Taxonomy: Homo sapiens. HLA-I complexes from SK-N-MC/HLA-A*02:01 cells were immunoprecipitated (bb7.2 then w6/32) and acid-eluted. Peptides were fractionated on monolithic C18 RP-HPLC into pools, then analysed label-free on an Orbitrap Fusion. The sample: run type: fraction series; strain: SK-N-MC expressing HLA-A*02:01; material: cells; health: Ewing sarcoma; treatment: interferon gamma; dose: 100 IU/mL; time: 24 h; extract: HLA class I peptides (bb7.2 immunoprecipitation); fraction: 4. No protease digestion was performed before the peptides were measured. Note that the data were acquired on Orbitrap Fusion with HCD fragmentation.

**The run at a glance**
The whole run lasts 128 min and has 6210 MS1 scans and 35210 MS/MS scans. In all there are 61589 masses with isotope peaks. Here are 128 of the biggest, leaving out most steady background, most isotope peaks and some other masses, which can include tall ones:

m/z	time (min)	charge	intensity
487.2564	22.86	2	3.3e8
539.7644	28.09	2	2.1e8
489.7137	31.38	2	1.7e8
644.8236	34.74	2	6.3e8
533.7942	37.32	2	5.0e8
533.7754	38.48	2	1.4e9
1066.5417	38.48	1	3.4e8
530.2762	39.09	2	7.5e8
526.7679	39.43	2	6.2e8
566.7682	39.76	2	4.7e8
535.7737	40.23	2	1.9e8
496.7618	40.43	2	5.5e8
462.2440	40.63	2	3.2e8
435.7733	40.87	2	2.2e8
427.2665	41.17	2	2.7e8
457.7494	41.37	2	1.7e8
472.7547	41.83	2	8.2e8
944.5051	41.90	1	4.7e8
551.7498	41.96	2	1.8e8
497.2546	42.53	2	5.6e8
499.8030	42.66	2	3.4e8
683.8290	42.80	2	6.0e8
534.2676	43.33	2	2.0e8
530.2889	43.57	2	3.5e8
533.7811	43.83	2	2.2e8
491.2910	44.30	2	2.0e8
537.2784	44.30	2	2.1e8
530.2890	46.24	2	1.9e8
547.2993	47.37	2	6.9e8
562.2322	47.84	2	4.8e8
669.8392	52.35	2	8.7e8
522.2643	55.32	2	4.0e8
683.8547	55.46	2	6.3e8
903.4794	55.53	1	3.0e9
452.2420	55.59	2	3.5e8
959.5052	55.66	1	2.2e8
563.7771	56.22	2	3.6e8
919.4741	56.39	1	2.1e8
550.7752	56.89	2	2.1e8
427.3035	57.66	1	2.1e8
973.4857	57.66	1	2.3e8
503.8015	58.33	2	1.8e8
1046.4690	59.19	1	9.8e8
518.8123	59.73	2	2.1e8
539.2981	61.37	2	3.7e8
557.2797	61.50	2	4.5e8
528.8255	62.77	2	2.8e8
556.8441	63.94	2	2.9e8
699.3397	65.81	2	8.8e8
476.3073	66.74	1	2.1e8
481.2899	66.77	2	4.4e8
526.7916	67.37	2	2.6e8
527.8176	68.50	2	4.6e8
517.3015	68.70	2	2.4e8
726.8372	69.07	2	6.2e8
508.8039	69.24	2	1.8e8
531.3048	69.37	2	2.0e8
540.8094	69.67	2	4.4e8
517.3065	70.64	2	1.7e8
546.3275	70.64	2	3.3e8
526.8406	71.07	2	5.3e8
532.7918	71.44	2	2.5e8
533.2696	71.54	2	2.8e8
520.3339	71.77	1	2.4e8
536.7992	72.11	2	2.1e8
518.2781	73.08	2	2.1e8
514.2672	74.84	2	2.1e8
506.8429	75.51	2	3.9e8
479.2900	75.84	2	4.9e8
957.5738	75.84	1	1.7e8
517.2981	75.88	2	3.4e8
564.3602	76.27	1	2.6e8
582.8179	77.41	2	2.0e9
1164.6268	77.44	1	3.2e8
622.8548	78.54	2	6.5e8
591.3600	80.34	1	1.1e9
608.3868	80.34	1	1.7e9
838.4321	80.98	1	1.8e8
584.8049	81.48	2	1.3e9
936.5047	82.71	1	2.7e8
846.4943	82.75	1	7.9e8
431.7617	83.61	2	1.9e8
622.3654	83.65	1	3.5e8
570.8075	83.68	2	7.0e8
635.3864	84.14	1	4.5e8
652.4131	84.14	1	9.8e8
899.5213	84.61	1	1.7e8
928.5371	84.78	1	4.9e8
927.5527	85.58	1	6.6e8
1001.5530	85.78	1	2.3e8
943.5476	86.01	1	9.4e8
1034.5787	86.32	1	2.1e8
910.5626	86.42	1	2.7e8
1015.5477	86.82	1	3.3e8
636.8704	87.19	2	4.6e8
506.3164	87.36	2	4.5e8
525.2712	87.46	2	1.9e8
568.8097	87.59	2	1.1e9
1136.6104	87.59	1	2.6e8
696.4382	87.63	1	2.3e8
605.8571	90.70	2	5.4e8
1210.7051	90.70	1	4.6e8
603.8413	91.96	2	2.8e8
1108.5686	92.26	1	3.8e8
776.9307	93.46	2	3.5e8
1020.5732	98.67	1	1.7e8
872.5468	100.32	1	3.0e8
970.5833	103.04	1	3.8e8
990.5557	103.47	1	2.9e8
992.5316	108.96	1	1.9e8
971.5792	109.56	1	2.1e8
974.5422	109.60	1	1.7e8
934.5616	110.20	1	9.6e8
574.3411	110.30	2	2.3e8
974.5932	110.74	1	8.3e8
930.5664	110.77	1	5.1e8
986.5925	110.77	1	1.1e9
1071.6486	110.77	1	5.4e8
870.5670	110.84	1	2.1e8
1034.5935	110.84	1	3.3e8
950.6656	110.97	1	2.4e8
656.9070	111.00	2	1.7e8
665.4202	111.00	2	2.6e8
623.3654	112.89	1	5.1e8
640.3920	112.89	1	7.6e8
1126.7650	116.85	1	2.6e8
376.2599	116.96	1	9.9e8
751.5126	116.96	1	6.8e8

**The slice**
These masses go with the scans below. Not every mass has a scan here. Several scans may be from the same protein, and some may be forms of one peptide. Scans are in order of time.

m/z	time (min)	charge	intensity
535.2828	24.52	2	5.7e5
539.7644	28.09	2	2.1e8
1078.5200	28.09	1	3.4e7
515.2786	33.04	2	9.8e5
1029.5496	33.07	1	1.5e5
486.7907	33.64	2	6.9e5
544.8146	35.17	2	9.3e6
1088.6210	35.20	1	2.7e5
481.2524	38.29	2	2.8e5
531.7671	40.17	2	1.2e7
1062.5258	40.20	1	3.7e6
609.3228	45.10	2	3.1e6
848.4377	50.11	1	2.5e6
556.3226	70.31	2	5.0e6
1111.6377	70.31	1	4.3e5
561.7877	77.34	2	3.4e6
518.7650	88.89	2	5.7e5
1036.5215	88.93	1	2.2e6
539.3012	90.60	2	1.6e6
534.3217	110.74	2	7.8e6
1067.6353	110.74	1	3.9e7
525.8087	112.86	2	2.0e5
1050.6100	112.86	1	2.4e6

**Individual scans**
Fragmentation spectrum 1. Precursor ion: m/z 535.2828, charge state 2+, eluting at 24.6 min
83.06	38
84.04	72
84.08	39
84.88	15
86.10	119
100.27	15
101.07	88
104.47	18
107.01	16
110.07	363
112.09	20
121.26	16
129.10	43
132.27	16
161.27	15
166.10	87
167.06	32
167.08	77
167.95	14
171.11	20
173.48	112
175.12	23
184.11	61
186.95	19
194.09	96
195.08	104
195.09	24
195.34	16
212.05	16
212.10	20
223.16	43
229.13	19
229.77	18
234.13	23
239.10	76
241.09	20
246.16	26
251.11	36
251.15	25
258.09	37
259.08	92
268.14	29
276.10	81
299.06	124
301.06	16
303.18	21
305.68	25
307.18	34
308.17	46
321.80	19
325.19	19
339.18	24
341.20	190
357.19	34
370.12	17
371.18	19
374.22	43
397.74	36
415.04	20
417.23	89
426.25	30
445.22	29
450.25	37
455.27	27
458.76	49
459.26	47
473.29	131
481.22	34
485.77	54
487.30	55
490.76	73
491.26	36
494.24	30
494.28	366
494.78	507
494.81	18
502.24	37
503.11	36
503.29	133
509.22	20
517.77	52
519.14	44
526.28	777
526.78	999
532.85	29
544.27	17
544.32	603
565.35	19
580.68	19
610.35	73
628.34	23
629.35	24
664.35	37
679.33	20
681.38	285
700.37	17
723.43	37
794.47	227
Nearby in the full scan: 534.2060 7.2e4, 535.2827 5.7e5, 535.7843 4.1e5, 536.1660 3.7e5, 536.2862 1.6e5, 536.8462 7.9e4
Proposed peptide: QM(ox)LHGLQRA (0.99)
Source protein: Double-strand-break repair protein rad21 homolog (RAD21, O60216)
Fragment matches: y2 at 246.16, y3 at 374.22, y4 at 487.30, y5 at 544.32, y6 at 681.38, y6 2+ at 341.20, y7 at 794.47, y7 2+ at 397.74, b2 at 276.10, b8 2+ at 490.76, y2-NH3 at 229.13, y3-NH3 at 357.19, y6-NH3 at 664.35, b2-CH4SO at 212.10, b2-H2O at 258.09, b2-NH3 at 259.08, b3-CH4SO at 325.19, b3-H2O at 371.18, b4-NH3 at 509.22, b6-NH3 at 679.33, a1 at 101.07, prec-CH4SO 2+ at 503.29, prec-H2O 2+ at 526.28, prec-NH3 2+ at 526.78, internal GL at 171.11, internal HG at 195.09, internal LH-CO at 223.16, internal LH at 251.15, internal LHG at 308.17, internal GLQR at 455.27, imm Q-NH3 at 84.04, imm L/I at 86.10, imm H at 110.07, imm R-NH3 at 112.09

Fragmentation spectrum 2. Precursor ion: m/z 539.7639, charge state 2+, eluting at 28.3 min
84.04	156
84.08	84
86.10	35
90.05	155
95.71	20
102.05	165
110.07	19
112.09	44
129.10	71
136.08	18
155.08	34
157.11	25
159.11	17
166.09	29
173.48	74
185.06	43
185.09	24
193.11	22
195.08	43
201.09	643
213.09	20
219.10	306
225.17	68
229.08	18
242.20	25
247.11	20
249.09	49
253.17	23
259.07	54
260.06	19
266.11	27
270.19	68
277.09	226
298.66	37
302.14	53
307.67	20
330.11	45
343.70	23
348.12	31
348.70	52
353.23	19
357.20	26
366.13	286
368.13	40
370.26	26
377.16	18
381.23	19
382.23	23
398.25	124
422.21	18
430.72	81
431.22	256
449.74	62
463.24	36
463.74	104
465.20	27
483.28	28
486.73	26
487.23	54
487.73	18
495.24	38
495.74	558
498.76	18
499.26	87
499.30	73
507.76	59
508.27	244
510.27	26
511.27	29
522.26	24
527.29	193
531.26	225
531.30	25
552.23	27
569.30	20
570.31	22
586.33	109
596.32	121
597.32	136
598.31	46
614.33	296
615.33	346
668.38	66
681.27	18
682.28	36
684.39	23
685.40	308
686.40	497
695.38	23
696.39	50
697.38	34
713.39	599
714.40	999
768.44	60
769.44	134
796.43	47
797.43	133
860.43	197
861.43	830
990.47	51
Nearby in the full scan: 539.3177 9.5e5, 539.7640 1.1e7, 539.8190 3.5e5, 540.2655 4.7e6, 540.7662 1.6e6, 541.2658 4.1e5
Proposed peptide: RLQESVM(ox)EA (0.99)
Source protein: Double-strand-break repair protein rad21 homolog (RAD21, O60216)
Fragment matches: y1 at 90.05, y2 at 219.10, y3 at 366.13, y4 at 465.20, y5 at 552.23, y6 at 681.27, b2 at 270.19, b3 at 398.25, b4 at 527.29, b5 at 614.33, b5 2+ at 307.67, b6 at 713.39, b6 2+ at 357.20, b7 at 860.43, b7 2+ at 430.72, b8 2+ at 495.24, y2-H2O at 201.09, y3-CH4SO at 302.14, y3-H2O at 348.12, b2-NH3 at 253.17, b3-NH3 at 381.23, b4-NH3 at 510.27, b5-H2O at 596.32, b5-H2O 2+ at 298.66, b6-H2O at 695.38, b7-CH4SO at 796.43, a2 at 242.20, a3 at 370.26, a4 at 499.30, a5 at 586.33, a6 at 685.40, prec-CH4SO 2+ at 507.76, imm E-H2O at 84.04, imm L/I at 86.10, imm E at 102.05, imm R-NH3 at 112.09

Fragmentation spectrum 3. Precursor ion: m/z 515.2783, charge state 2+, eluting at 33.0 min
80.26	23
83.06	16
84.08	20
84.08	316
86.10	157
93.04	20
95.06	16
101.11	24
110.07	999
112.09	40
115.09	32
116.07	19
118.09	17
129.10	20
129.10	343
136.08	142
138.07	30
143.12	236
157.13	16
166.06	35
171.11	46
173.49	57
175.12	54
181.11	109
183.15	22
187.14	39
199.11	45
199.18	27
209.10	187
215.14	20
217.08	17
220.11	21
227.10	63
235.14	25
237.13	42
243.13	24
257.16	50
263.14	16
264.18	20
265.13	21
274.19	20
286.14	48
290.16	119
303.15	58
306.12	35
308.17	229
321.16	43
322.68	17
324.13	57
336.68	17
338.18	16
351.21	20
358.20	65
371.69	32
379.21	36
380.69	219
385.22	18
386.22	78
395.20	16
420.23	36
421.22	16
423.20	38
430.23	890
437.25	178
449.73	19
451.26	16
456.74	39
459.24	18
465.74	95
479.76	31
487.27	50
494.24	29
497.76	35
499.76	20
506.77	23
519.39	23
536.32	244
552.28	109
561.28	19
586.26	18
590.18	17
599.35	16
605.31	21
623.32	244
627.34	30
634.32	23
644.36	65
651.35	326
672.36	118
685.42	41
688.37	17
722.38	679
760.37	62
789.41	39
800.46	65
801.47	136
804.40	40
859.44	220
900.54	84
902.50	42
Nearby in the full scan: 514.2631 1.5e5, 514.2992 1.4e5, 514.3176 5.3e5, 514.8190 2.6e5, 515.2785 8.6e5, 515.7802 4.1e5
Proposed peptide: AVHADVYRV (0.99)
Source protein: Condensin complex subunit 2 (NCAPH, Q15003)
Fragment matches: y1 at 118.09, y2 at 274.19, y3 at 437.25, y4 at 536.32, y5 at 651.35, y6 at 722.38, y7 at 859.44, y7 2+ at 430.23, y8 2+ at 479.76, b2 at 171.11, b3 at 308.17, b4 at 379.21, b5 at 494.24, b8 2+ at 456.74, y2-NH3 at 257.16, y3-NH3 at 420.23, y5-NH3 at 634.32, y7-H2O 2+ at 421.22, b3-H2O at 290.16, a2 at 143.12, a4 at 351.21, internal HA-CO at 181.11, internal HA at 209.10, internal VY-CO at 235.14, internal VH at 237.13, internal VY at 263.14, internal ADV at 286.14, internal HAD at 324.13, internal VHAD at 423.20, imm H at 110.07, imm R-NH3 at 112.09, imm Y at 136.08

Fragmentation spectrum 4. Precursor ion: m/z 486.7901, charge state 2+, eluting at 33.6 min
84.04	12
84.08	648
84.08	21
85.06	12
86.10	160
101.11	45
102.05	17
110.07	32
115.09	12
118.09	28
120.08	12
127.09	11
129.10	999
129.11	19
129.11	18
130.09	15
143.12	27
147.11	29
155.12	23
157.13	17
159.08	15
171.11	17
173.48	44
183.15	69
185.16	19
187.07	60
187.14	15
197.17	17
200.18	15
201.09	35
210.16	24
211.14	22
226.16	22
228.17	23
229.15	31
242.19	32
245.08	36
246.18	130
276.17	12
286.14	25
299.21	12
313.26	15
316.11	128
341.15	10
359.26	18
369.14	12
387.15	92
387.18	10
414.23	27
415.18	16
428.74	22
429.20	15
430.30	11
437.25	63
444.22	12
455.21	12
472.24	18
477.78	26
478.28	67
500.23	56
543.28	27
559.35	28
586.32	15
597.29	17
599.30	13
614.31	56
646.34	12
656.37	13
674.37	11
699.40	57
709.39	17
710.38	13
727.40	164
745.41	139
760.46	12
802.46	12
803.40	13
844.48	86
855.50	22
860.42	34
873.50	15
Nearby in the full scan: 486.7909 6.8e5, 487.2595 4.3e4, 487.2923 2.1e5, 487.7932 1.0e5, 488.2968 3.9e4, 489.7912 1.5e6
Proposed peptide: KVADEALKV (0.99)
Source protein: E3 ubiquitin-protein ligase TTC3 (TTC3, P53804)
Fragment matches: y1 at 118.09, y2 at 246.18, y3 at 359.26, y4 at 430.30, y5 at 559.35, y6 at 674.37, y7 at 745.41, y8 at 844.48, b2 at 228.17, b3 at 299.21, b4 at 414.23, b5 at 543.28, b6 at 614.31, b7 at 727.40, b8 at 855.50, y2-NH3 at 229.15, b2-H2O at 210.16, b2-NH3 at 211.14, b6-NH3 at 597.29, b7-H2O at 709.39, b7-NH3 at 710.38, a1 at 101.11, a2 at 200.18, a6 at 586.32, a7 at 699.40, prec-H2O 2+ at 477.78, prec-NH3 2+ at 478.28, internal VAD at 286.14, internal ADE at 316.11, internal ADEA at 387.15, internal VADE at 415.18, internal DEAL at 429.20, imm E-H2O at 84.04, imm K-NH3 at 84.08, imm L/I at 86.10, imm E at 102.05

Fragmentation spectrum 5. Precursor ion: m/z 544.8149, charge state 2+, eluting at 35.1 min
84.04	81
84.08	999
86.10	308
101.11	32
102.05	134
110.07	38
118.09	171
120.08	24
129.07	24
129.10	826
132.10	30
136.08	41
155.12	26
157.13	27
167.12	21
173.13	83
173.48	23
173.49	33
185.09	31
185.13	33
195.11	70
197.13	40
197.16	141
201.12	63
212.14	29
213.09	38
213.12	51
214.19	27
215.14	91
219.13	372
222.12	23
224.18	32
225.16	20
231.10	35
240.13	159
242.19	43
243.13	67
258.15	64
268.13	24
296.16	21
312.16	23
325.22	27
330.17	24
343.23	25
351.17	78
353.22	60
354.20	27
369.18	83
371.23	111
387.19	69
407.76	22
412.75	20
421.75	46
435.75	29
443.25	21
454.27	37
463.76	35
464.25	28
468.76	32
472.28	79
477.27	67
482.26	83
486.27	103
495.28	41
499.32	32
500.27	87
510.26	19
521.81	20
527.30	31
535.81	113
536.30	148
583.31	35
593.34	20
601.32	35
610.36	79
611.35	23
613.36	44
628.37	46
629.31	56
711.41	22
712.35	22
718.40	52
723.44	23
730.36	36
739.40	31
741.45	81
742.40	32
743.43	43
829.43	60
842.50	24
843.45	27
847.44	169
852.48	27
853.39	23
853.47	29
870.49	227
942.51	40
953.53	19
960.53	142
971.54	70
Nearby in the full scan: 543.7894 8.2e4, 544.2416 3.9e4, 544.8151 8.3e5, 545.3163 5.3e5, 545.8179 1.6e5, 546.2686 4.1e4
Proposed peptide: KIEKELETV (0.99)
Source protein: 14-3-3 protein eta (YWHAH, Q04917)
Fragment matches: y1 at 118.09, y2 at 219.13, y6 at 718.40, y7 at 847.44, y8 at 960.53, b2 at 242.19, b3 at 371.23, b4 at 499.32, b5 at 628.37, b6 at 741.45, b7 at 870.49, b7 2+ at 435.75, b8 at 971.54, b8 2+ at 486.27, y2-H2O at 201.12, y3-H2O at 330.17, y4-H2O at 443.25, y7-H2O at 829.43, y8-H2O at 942.51, b2-H2O at 224.18, b2-NH3 at 225.16, b3-H2O at 353.22, b3-NH3 at 354.20, b5-H2O at 610.36, b6-H2O at 723.44, b7-H2O at 852.48, b7-NH3 at 853.47, b8-H2O at 953.53, b8-H2O 2+ at 477.27, a1 at 101.11, a2 at 214.19, a3 at 343.23, a7 at 842.50, prec-H2O 2+ at 535.81, prec-NH3 2+ at 536.30, internal EKE-H2O at 369.18, internal EKE at 387.19, internal IEKE at 500.27, imm E-H2O at 84.04, imm K-NH3 at 84.08, imm L/I at 86.10, imm E at 102.05

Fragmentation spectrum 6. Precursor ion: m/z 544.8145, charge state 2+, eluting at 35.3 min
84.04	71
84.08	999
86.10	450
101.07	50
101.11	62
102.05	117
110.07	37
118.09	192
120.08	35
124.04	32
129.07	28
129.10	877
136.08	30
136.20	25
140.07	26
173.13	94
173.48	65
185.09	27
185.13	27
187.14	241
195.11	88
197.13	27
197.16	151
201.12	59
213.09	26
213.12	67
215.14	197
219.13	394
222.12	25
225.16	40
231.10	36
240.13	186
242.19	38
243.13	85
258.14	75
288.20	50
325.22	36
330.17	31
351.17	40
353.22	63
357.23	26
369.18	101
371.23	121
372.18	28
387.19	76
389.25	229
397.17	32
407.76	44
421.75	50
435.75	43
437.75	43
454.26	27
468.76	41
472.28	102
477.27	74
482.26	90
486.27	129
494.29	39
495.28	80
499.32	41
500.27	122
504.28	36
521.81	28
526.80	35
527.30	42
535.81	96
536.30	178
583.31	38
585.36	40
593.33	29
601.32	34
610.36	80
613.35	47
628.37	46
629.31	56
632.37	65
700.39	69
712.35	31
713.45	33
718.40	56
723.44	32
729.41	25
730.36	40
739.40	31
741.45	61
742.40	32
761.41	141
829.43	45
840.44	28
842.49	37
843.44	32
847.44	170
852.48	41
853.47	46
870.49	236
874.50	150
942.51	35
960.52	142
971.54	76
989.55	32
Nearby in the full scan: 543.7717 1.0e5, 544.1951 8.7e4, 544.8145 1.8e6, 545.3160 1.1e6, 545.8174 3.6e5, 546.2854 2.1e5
The same precursor as scan 5 and at about the same time. Shared peaks include that scan's b7 2+, b8, b8 2+, y1, y2, y6, y7 and y8.
Proposed peptide: KIEKELETV (0.99)
Source protein: 14-3-3 protein eta (YWHAH, Q04917)
Fragment matches: y1 at 118.09, y2 at 219.13, y6 at 718.40, y7 at 847.44, y8 at 960.52, b2 at 242.19, b3 at 371.23, b4 at 499.32, b5 at 628.37, b6 at 741.45, b7 at 870.49, b7 2+ at 435.75, b8 at 971.54, b8 2+ at 486.27, y2-H2O at 201.12, y3-H2O at 330.17, y6-H2O at 700.39, y7-H2O at 829.43, y8-H2O at 942.51, b2-NH3 at 225.16, b3-H2O at 353.22, b5-H2O at 610.36, b6-H2O at 723.44, b7-H2O at 852.48, b7-NH3 at 853.47, b8-H2O 2+ at 477.27, a1 at 101.11, a6 at 713.45, a7 at 842.49, prec-H2O 2+ at 535.81, prec-NH3 2+ at 536.30, internal EKE-H2O at 369.18, internal ELE at 372.18, internal EKE at 387.19, internal IEKE at 500.27, imm E-H2O at 84.04, imm K-NH3 at 84.08, imm L/I at 86.10, imm E at 102.05

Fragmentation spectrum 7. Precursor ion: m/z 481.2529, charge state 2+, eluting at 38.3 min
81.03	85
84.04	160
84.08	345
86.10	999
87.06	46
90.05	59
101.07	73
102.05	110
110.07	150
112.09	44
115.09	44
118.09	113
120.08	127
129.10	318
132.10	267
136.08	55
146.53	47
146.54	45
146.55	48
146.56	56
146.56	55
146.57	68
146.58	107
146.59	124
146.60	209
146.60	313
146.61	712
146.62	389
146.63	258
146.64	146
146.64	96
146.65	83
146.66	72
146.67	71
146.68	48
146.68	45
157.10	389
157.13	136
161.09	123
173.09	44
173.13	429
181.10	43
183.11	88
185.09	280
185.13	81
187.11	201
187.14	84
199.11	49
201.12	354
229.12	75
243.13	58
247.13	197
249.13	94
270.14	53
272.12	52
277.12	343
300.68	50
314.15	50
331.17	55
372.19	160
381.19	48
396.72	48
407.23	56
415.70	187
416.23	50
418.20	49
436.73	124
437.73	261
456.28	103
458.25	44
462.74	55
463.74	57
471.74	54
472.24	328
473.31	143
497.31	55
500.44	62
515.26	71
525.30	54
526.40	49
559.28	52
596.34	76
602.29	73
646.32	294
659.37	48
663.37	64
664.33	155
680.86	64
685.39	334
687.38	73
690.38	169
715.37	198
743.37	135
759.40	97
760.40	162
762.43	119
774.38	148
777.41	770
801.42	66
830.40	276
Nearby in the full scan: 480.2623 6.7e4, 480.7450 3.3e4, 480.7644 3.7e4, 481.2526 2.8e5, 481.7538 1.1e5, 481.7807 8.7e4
Proposed peptide: SPSSRSIDI (0.99)
Source protein: Condensin complex subunit 2 (NCAPH, Q15003)
Fragment matches: y1 at 132.10, y2 at 247.13, y6 at 690.38, y7 at 777.41, y8 2+ at 437.73, b2 at 185.09, b3 at 272.12, b5 at 515.26, b6 at 602.29, b7 at 715.37, b8 at 830.40, b8 2+ at 415.70, y2-H2O at 229.12, y7-H2O at 759.40, b5-H2O 2+ at 249.13, a2 at 157.10, a7 at 687.38, prec-H2O 2+ at 472.24, internal SSR at 331.17, internal SSRS at 418.20, imm L/I at 86.10, imm R-NH3 at 112.09

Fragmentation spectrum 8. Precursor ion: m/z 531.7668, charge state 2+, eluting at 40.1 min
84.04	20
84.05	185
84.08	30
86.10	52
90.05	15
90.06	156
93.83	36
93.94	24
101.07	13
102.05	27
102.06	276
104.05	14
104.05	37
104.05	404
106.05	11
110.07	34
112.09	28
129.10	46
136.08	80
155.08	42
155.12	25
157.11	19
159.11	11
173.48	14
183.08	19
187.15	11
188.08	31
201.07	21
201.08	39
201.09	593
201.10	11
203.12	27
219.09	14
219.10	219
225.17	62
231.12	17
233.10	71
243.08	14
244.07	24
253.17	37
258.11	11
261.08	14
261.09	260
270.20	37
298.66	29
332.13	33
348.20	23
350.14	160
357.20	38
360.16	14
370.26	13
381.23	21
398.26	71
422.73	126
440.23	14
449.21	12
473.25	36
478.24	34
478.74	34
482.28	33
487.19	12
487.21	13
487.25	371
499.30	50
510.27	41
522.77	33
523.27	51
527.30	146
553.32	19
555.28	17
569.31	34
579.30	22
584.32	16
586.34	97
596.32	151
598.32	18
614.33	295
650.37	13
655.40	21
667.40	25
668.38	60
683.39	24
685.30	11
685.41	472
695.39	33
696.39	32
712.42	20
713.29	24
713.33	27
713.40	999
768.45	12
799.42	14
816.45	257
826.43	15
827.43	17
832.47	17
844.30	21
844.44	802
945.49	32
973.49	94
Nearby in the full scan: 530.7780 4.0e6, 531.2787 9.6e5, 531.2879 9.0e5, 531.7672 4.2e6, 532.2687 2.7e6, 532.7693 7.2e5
Against scan 2, this peptide measures about 15.99 Da lighter. Shared peaks include scan 2's b2, b3, b4, b5, b6, b6 2+, y1 and y2. Moved by the same mass, divided by the ion's charge: scan 2's b7 to 844.44, b7 2+ to 422.73, b8 2+ to 487.25, y3 to 350.14, y4 to 449.21.
Proposed peptide: RLQESVMEA (0.99)
Source protein: Double-strand-break repair protein rad21 homolog (RAD21, O60216)
Fragment matches: y1 at 90.06, y2 at 219.10, y3 at 350.14, y4 at 449.21, b2 at 270.20, b3 at 398.26, b4 at 527.30, b5 at 614.33, b6 at 713.40, b6 2+ at 357.20, b7 at 844.44, b7 2+ at 422.73, b8 at 973.49, b8 2+ at 487.25, y2-H2O at 201.09, y3-H2O at 332.13, b2-NH3 at 253.17, b3-NH3 at 381.23, b4-NH3 at 510.27, b5-H2O at 596.32, b5-H2O 2+ at 298.66, b6-H2O at 695.39, b6-H2O 2+ at 348.20, b7-H2O at 826.43, b8-H2O 2+ at 478.24, a3 at 370.26, a4 at 499.30, a5 at 586.34, a6 at 685.41, a7 at 816.45, a8 at 945.49, prec-H2O 2+ at 522.77, internal VM-CO at 203.12, internal VM at 231.12, internal ME-CO at 233.10, internal ME-H2O at 243.08, internal QE at 258.11, internal ME at 261.09, internal VME at 360.16, imm E-H2O at 84.05, imm L/I at 86.10, imm Q at 101.07, imm E at 102.06, imm M at 104.05, imm R-NH3 at 112.09, b8-H2O 2+ 13C at 478.74

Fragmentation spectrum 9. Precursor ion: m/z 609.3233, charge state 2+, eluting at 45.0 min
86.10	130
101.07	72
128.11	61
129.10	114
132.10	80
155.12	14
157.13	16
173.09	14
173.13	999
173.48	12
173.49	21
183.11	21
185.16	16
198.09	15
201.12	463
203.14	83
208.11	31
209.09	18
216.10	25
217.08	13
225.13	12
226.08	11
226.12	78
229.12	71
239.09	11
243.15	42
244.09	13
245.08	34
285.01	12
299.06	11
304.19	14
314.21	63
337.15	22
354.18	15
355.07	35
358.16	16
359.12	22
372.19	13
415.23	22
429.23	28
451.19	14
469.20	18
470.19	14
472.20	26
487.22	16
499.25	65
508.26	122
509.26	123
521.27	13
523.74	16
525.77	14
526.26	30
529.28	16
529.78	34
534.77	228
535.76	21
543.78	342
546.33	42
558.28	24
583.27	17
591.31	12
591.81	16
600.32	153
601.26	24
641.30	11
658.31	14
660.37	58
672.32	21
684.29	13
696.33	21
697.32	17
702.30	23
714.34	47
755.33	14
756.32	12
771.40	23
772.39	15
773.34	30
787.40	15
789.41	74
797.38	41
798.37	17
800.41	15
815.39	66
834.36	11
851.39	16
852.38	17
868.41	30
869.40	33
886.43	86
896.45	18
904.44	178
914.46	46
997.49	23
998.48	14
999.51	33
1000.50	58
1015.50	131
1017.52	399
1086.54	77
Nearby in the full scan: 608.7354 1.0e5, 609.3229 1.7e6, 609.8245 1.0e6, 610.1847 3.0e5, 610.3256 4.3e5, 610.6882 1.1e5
Proposed peptide: TVLDENKNTAL (0.99)
Source protein: Serine/threonine-protein phosphatase 6 regulatory ankyrin repeat subunit C (ANKRD52, Q8NB46)
Fragment matches: y1 at 132.10, y2 at 203.14, y3 at 304.19, y5 at 546.33, y6 at 660.37, y7 at 789.41, y8 at 904.44, y9 at 1017.52, y9 2+ at 509.26, b2 at 201.12, b3 at 314.21, b4 at 429.23, b5 at 558.28, b6 at 672.32, b7 at 800.41, b8 at 914.46, b9 at 1015.50, b9 2+ at 508.26, b10 at 1086.54, b10 2+ at 543.78, y7-H2O at 771.40, y7-NH3 at 772.39, y8-H2O at 886.43, y9-H2O at 999.51, y9-NH3 at 1000.50, b2-H2O at 183.11, b8-H2O at 896.45, b9-H2O at 997.49, b9-NH3 at 998.48, b9-H2O 2+ at 499.25, b10-H2O 2+ at 534.77, a2 at 173.13, prec-H2O 2+ at 600.32, internal TA at 173.09, internal NT-H2O at 198.09, internal NT at 216.10, internal DE-CO at 217.08, internal EN-H2O at 226.08, internal LD at 229.12, internal NK at 243.15, internal EN at 244.09, internal DE at 245.08, internal ENK-H2O at 354.18, internal LDE at 358.16, internal DEN at 359.12, internal ENK at 372.19, internal KNTA at 415.23, internal LDEN at 472.20, internal DENK at 487.22, imm L/I at 86.10

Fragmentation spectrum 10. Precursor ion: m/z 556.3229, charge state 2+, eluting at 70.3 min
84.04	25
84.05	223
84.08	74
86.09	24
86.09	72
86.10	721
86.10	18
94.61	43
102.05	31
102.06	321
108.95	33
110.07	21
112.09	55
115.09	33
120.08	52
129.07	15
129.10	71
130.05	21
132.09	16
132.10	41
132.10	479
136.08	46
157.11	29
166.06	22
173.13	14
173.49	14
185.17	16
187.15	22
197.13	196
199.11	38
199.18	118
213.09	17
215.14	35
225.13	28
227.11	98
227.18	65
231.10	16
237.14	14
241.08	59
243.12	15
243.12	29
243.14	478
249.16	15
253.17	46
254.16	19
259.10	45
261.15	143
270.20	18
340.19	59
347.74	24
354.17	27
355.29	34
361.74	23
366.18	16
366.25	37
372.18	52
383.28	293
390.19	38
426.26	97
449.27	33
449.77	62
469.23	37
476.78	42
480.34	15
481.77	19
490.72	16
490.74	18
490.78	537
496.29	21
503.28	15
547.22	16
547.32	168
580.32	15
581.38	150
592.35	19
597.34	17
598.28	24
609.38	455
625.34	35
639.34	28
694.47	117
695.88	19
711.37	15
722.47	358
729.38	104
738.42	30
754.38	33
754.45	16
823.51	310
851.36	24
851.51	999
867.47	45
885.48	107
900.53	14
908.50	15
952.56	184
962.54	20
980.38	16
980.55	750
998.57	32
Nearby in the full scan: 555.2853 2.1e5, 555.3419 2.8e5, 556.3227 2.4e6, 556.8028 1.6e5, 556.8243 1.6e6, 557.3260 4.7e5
Proposed peptide: LLRPELEEL (0.99)
Source protein: NADH-cytochrome b5 reductase 3 (CYB5R3, P00387)
Fragment matches: y1 at 132.10, y2 at 261.15, y3 at 390.19, y4 at 503.28, y6 at 729.38, y7 at 885.48, y8 at 998.57, b2 at 227.18, b3 at 383.28, b4 at 480.34, b5 at 609.38, b6 at 722.47, b6 2+ at 361.74, b7 at 851.51, b7 2+ at 426.26, b8 at 980.55, b8 2+ at 490.78, y2-H2O at 243.14, y3-H2O at 372.18, y6-H2O at 711.37, y7-H2O at 867.47, b3-NH3 at 366.25, b5-NH3 at 592.35, b8-H2O at 962.54, b8-H2O 2+ at 481.77, a2 at 199.18, a3 at 355.29, a5 at 581.38, a6 at 694.47, a7 at 823.51, a8 at 952.56, prec-H2O 2+ at 547.32, internal PE-CO at 199.11, internal PE at 227.11, internal EE-CO at 231.10, internal EE-H2O at 241.08, internal RP at 254.16, internal EE at 259.10, internal LR at 270.20, internal PEL at 340.19, internal PELE at 469.23, internal LRPE at 496.29, internal PELEE at 598.28, imm E-H2O at 84.05, imm L/I at 86.10, imm E at 102.06, imm R-NH3 at 112.09

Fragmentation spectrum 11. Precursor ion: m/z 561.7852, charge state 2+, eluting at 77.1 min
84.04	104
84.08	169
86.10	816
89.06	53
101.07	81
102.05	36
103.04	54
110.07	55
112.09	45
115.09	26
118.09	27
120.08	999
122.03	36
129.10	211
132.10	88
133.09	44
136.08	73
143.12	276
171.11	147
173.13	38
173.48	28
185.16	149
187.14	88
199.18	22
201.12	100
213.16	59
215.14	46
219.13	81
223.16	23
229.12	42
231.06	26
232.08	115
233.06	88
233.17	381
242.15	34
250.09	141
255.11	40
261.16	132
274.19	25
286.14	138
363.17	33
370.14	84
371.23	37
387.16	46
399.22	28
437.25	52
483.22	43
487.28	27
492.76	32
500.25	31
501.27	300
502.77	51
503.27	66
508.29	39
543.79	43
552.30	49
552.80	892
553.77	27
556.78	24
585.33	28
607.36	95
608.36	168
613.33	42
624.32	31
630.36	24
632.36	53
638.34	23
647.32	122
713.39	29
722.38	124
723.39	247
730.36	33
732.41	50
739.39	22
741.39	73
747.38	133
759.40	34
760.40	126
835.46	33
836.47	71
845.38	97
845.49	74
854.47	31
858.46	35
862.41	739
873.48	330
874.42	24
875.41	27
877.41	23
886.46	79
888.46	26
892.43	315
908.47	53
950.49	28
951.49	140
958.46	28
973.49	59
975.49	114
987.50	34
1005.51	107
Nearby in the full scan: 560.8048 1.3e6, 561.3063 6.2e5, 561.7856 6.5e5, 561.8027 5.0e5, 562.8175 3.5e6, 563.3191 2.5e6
Proposed peptide: FLDDRILQC (0.99)
Source protein: E3 ubiquitin-protein ligase TTC3 (TTC3, P53804)
Fragment matches: y1 at 122.03, y2 at 250.09, y3 at 363.17, y5 at 632.36, y6 at 747.38, y7 at 862.41, y8 at 975.49, b2 at 261.16, b5 at 647.32, b6 at 760.40, b7 at 873.48, b8 2+ at 501.27, y2-H2O at 232.08, y2-NH3 at 233.06, y6-NH3 at 730.36, y7-NH3 at 845.38, y8-NH3 at 958.46, b8-NH3 2+ at 492.76, a2 at 233.17, a6 at 732.41, a7 at 845.49, internal LD-CO at 201.12, internal LD at 229.12, internal DD at 231.06, internal LQ at 242.15, internal DDR at 387.16, internal LDDR at 500.25, imm Q-NH3 at 84.04, imm L/I at 86.10, imm Q at 101.07, imm R-NH3 at 112.09, imm F at 120.08
Another precursor seems to contribute: GLDIDGIYRV [z=2] - y1 at 118.09, b2 at 171.11, y2 at 274.19, b3 at 286.14, b4 at 399.22, y3 at 437.25, y5 at 607.36, y6 at 722.38, y7 at 835.46, y8 at 950.49

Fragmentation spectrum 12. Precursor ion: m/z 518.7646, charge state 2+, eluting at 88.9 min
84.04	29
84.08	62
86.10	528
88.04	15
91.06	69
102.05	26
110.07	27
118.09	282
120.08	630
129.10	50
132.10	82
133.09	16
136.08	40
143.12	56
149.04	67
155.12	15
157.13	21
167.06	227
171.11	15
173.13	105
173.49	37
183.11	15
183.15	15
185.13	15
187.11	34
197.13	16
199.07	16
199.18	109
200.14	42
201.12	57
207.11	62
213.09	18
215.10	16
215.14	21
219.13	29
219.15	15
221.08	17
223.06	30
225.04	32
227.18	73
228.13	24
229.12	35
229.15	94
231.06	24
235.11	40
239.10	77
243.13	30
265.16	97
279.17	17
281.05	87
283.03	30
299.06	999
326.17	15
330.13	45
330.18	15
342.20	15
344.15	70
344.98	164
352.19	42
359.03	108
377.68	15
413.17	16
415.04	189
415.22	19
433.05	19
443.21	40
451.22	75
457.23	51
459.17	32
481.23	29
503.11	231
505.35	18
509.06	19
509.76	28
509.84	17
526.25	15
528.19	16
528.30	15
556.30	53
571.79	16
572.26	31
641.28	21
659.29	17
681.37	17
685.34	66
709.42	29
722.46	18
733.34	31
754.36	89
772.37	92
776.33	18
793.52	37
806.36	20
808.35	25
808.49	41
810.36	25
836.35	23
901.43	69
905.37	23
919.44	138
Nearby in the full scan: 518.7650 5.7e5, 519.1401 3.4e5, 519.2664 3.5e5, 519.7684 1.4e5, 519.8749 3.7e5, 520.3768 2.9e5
Proposed peptide: IIDDVESFV (0.99)
Source protein: Phosphoribosyl pyrophosphate synthase-associated protein 1 (PRPSAP1, Q14558)
Fragment matches: y1 at 118.09, y2 at 265.16, y3 at 352.19, y4 at 481.23, y7 at 810.36, b2 at 227.18, b3 at 342.20, b4 at 457.23, b5 at 556.30, b6 at 685.34, b7 at 772.37, b8 at 919.44, b7-H2O at 754.36, b8-H2O at 901.43, a2 at 199.18, a5 at 528.30, prec-H2O 2+ at 509.76, internal DDV at 330.13, internal IDD at 344.15, internal IDDV at 443.21, internal DDVE at 459.17, imm E-H2O at 84.04, imm L/I at 86.10, imm D at 88.04, imm E at 102.05, imm F at 120.08

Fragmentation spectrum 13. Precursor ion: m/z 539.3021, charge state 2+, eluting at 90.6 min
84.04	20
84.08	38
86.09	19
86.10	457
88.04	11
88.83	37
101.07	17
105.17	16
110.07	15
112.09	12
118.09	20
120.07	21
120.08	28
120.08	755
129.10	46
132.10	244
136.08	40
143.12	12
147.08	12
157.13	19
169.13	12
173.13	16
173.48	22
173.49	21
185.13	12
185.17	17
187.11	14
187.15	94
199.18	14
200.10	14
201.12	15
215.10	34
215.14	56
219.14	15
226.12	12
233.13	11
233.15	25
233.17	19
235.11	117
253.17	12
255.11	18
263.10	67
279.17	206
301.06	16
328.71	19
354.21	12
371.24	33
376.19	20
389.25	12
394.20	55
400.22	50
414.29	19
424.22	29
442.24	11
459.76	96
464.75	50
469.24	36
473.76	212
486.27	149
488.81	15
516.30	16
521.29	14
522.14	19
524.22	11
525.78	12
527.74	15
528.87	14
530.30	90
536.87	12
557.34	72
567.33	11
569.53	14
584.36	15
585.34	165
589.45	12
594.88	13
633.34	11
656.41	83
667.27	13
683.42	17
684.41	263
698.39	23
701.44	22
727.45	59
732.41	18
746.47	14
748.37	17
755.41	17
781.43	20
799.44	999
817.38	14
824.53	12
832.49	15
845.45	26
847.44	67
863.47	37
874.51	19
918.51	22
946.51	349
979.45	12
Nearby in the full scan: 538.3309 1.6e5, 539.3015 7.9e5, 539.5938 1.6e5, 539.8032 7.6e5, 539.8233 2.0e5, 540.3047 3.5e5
Proposed peptide: TLRDVVDFL (0.99)
Source protein: UL16-binding protein 1 (ULBP1, Q9BZM6)
Fragment matches: y1 at 132.10, y2 at 279.17, y3 at 394.20, y7 at 863.47, b2 at 215.14, b3 at 371.24, b4 at 486.27, b5 at 585.34, b6 at 684.41, b7 at 799.44, b7 2+ at 400.22, b8 at 946.51, b8 2+ at 473.76, y3-H2O at 376.19, y7-H2O at 845.45, b3-NH3 at 354.21, b4-NH3 at 469.24, b5-H2O at 567.33, b7-H2O at 781.43, b8-H2O 2+ at 464.75, a2 at 187.15, a5 at 557.34, a6 at 656.41, a8 at 918.51, prec-H2O 2+ at 530.30, internal DV-CO at 187.11, internal DV at 215.10, internal DF-CO at 235.11, internal DF at 263.10, imm L/I at 86.10, imm D at 88.04, imm R-NH3 at 112.09, imm F at 120.08

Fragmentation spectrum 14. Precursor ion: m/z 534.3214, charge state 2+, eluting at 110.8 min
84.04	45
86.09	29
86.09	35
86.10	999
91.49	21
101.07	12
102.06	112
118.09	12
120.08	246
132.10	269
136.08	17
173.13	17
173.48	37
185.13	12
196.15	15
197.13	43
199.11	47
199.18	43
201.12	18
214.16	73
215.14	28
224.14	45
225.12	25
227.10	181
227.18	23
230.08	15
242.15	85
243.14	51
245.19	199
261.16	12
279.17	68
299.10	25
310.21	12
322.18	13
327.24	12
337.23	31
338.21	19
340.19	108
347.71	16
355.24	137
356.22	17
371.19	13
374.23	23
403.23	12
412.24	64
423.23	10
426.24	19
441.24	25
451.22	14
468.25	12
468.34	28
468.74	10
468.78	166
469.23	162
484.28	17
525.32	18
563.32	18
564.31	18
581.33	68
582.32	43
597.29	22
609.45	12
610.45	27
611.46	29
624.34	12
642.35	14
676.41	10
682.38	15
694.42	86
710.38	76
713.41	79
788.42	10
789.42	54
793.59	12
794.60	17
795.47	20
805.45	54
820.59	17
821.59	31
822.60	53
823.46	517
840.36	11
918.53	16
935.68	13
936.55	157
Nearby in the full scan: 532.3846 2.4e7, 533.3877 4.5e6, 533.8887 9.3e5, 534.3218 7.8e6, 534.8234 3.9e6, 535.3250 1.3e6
Proposed peptide: QLIPELELL (0.99)
Source protein: Double-strand-break repair protein rad21 homolog (RAD21, O60216)
Fragment matches: y1 at 132.10, y2 at 245.19, y3 at 374.23, y6 at 713.41, b2 at 242.15, b3 at 355.24, b5 at 581.33, b6 at 694.42, b7 at 823.46, b8 at 936.55, y2-H2O at 227.18, y3-H2O at 356.22, b2-H2O at 224.14, b2-NH3 at 225.12, b3-H2O at 337.23, b3-NH3 at 338.21, b5-H2O at 563.32, b5-NH3 at 564.31, b6-H2O at 676.41, b7-H2O at 805.45, b8-H2O at 918.53, a1 at 101.07, a2 at 214.16, a3 at 327.24, a7 at 795.47, prec-H2O 2+ at 525.32, internal PE-CO at 199.11, internal EL-CO at 215.14, internal PE at 227.10, internal EL at 243.14, internal IPE-H2O at 322.18, internal IPE at 340.19, internal PELE at 469.23, internal PELEL at 582.32, imm E-H2O at 84.04, imm L/I at 86.10, imm E at 102.06

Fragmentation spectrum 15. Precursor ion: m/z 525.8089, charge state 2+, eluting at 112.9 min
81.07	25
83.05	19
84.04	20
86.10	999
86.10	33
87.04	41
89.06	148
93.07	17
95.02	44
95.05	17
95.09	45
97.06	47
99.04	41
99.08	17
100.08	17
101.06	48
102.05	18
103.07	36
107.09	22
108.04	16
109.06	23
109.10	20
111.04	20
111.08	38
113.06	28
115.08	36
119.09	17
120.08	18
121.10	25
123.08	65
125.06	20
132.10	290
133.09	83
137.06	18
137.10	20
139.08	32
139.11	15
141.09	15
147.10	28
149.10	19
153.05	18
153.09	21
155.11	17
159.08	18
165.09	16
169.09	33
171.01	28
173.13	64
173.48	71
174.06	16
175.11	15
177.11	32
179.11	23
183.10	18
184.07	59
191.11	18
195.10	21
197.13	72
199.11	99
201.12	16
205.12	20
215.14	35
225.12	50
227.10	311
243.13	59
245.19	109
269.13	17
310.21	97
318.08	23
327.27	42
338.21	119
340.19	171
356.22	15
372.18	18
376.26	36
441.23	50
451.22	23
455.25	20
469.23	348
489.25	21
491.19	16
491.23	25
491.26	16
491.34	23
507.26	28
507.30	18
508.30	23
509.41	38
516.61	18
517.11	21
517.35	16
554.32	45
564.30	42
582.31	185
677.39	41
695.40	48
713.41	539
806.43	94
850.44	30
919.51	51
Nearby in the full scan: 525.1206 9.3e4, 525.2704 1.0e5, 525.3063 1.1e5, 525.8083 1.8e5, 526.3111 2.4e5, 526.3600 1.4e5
Compared with scan 14, the neutral mass is about 17.03 Da lighter. The peaks in common include that scan's y1, y2 and y6. Shifted by that mass: scan 14's b2 to 225.12, b3 to 338.21, b5 to 564.30, b6 to 677.39, b7 to 806.43.
Proposed peptide: (pyro)-QLIPELELL (0.99)
Source protein: Double-strand-break repair protein rad21 homolog (RAD21, O60216)
Fragment matches: y1 at 132.10, y2 at 245.19, y6 at 713.41, b2 at 225.12, b3 at 338.21, b5 at 564.30, b6 at 677.39, b7 at 806.43, b8 at 919.51, y3-H2O at 356.22, y6-H2O at 695.40, a1 at 84.04, a2 at 197.13, a3 at 310.21, internal PE-CO at 199.11, internal EL-CO at 215.14, internal PE at 227.10, internal EL at 243.13, internal IPE at 340.19, internal ELE at 372.18, internal PELE at 469.23, internal PELEL at 582.31, imm L/I at 86.10, imm E at 102.05

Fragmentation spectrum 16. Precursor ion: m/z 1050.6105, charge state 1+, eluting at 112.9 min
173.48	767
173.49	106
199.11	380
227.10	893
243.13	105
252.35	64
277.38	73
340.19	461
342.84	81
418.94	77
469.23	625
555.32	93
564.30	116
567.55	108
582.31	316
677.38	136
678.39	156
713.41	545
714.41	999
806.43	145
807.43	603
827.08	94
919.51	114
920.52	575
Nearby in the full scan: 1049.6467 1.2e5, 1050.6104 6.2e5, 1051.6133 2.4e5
Proposed peptide: GHRNVLELI (0.75); else (pyro)-QLIPELELL (0.10)
Another sequence also explains some of the peaks.
Fragment matches for the leading candidate: b5 at 564.30, b6 at 677.38, b7 at 806.43, b8 at 919.51

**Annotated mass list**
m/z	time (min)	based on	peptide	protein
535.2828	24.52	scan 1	QM(ox)LHGLQRA	RAD21
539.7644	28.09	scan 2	RLQESVM(ox)EA	RAD21
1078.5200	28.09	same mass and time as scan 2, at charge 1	RLQESVM(ox)EA	RAD21
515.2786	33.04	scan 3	AVHADVYRV	NCAPH
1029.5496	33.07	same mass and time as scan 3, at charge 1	AVHADVYRV	NCAPH
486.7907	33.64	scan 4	KVADEALKV	TTC3
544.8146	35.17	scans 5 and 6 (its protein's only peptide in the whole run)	KIEKELETV	YWHAH (rests on one peptide)
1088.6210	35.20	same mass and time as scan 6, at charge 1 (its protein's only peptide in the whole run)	KIEKELETV	YWHAH (rests on one peptide)
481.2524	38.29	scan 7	SPSSRSIDI	NCAPH
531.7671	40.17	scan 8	RLQESVMEA	RAD21
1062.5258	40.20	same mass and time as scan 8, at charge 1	RLQESVMEA	RAD21
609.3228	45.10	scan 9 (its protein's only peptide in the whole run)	TVLDENKNTAL	ANKRD52 (rests on one peptide)
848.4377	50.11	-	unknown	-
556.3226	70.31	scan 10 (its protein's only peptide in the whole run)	LLRPELEEL	CYB5R3 (rests on one peptide)
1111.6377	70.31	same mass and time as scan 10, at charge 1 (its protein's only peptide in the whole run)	LLRPELEEL	CYB5R3 (rests on one peptide)
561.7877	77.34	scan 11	FLDDRILQC	TTC3
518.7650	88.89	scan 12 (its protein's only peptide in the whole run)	IIDDVESFV	PRPSAP1 (rests on one peptide)
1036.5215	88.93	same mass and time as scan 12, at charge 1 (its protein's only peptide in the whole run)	IIDDVESFV	PRPSAP1 (rests on one peptide)
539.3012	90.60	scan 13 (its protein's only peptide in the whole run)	TLRDVVDFL	ULBP1 (rests on one peptide)
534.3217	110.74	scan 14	QLIPELELL	RAD21
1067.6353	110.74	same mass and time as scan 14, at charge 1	QLIPELELL	RAD21
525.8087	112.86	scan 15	(pyro)-QLIPELELL	RAD21
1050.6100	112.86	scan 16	GHRNVLELI (uncertain)	-

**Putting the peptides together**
- Scans 1, 2, 8, 14 and 15: 3 peptides of Double-strand-break repair protein rad21 homolog (RAD21, O60216). These scans cover residues 450-458, 514-522 and 562-570 of its 631 residues.
- Scans 3 and 7: 2 peptides of Condensin complex subunit 2 (NCAPH, Q15003). These scans cover residues 87-95 and 171-179 of its 741 residues.
- Scans 4 and 11: 2 peptides of E3 ubiquitin-protein ligase TTC3 (TTC3, P53804). These scans cover residues 411-419 and 815-823 of its 2025 residues.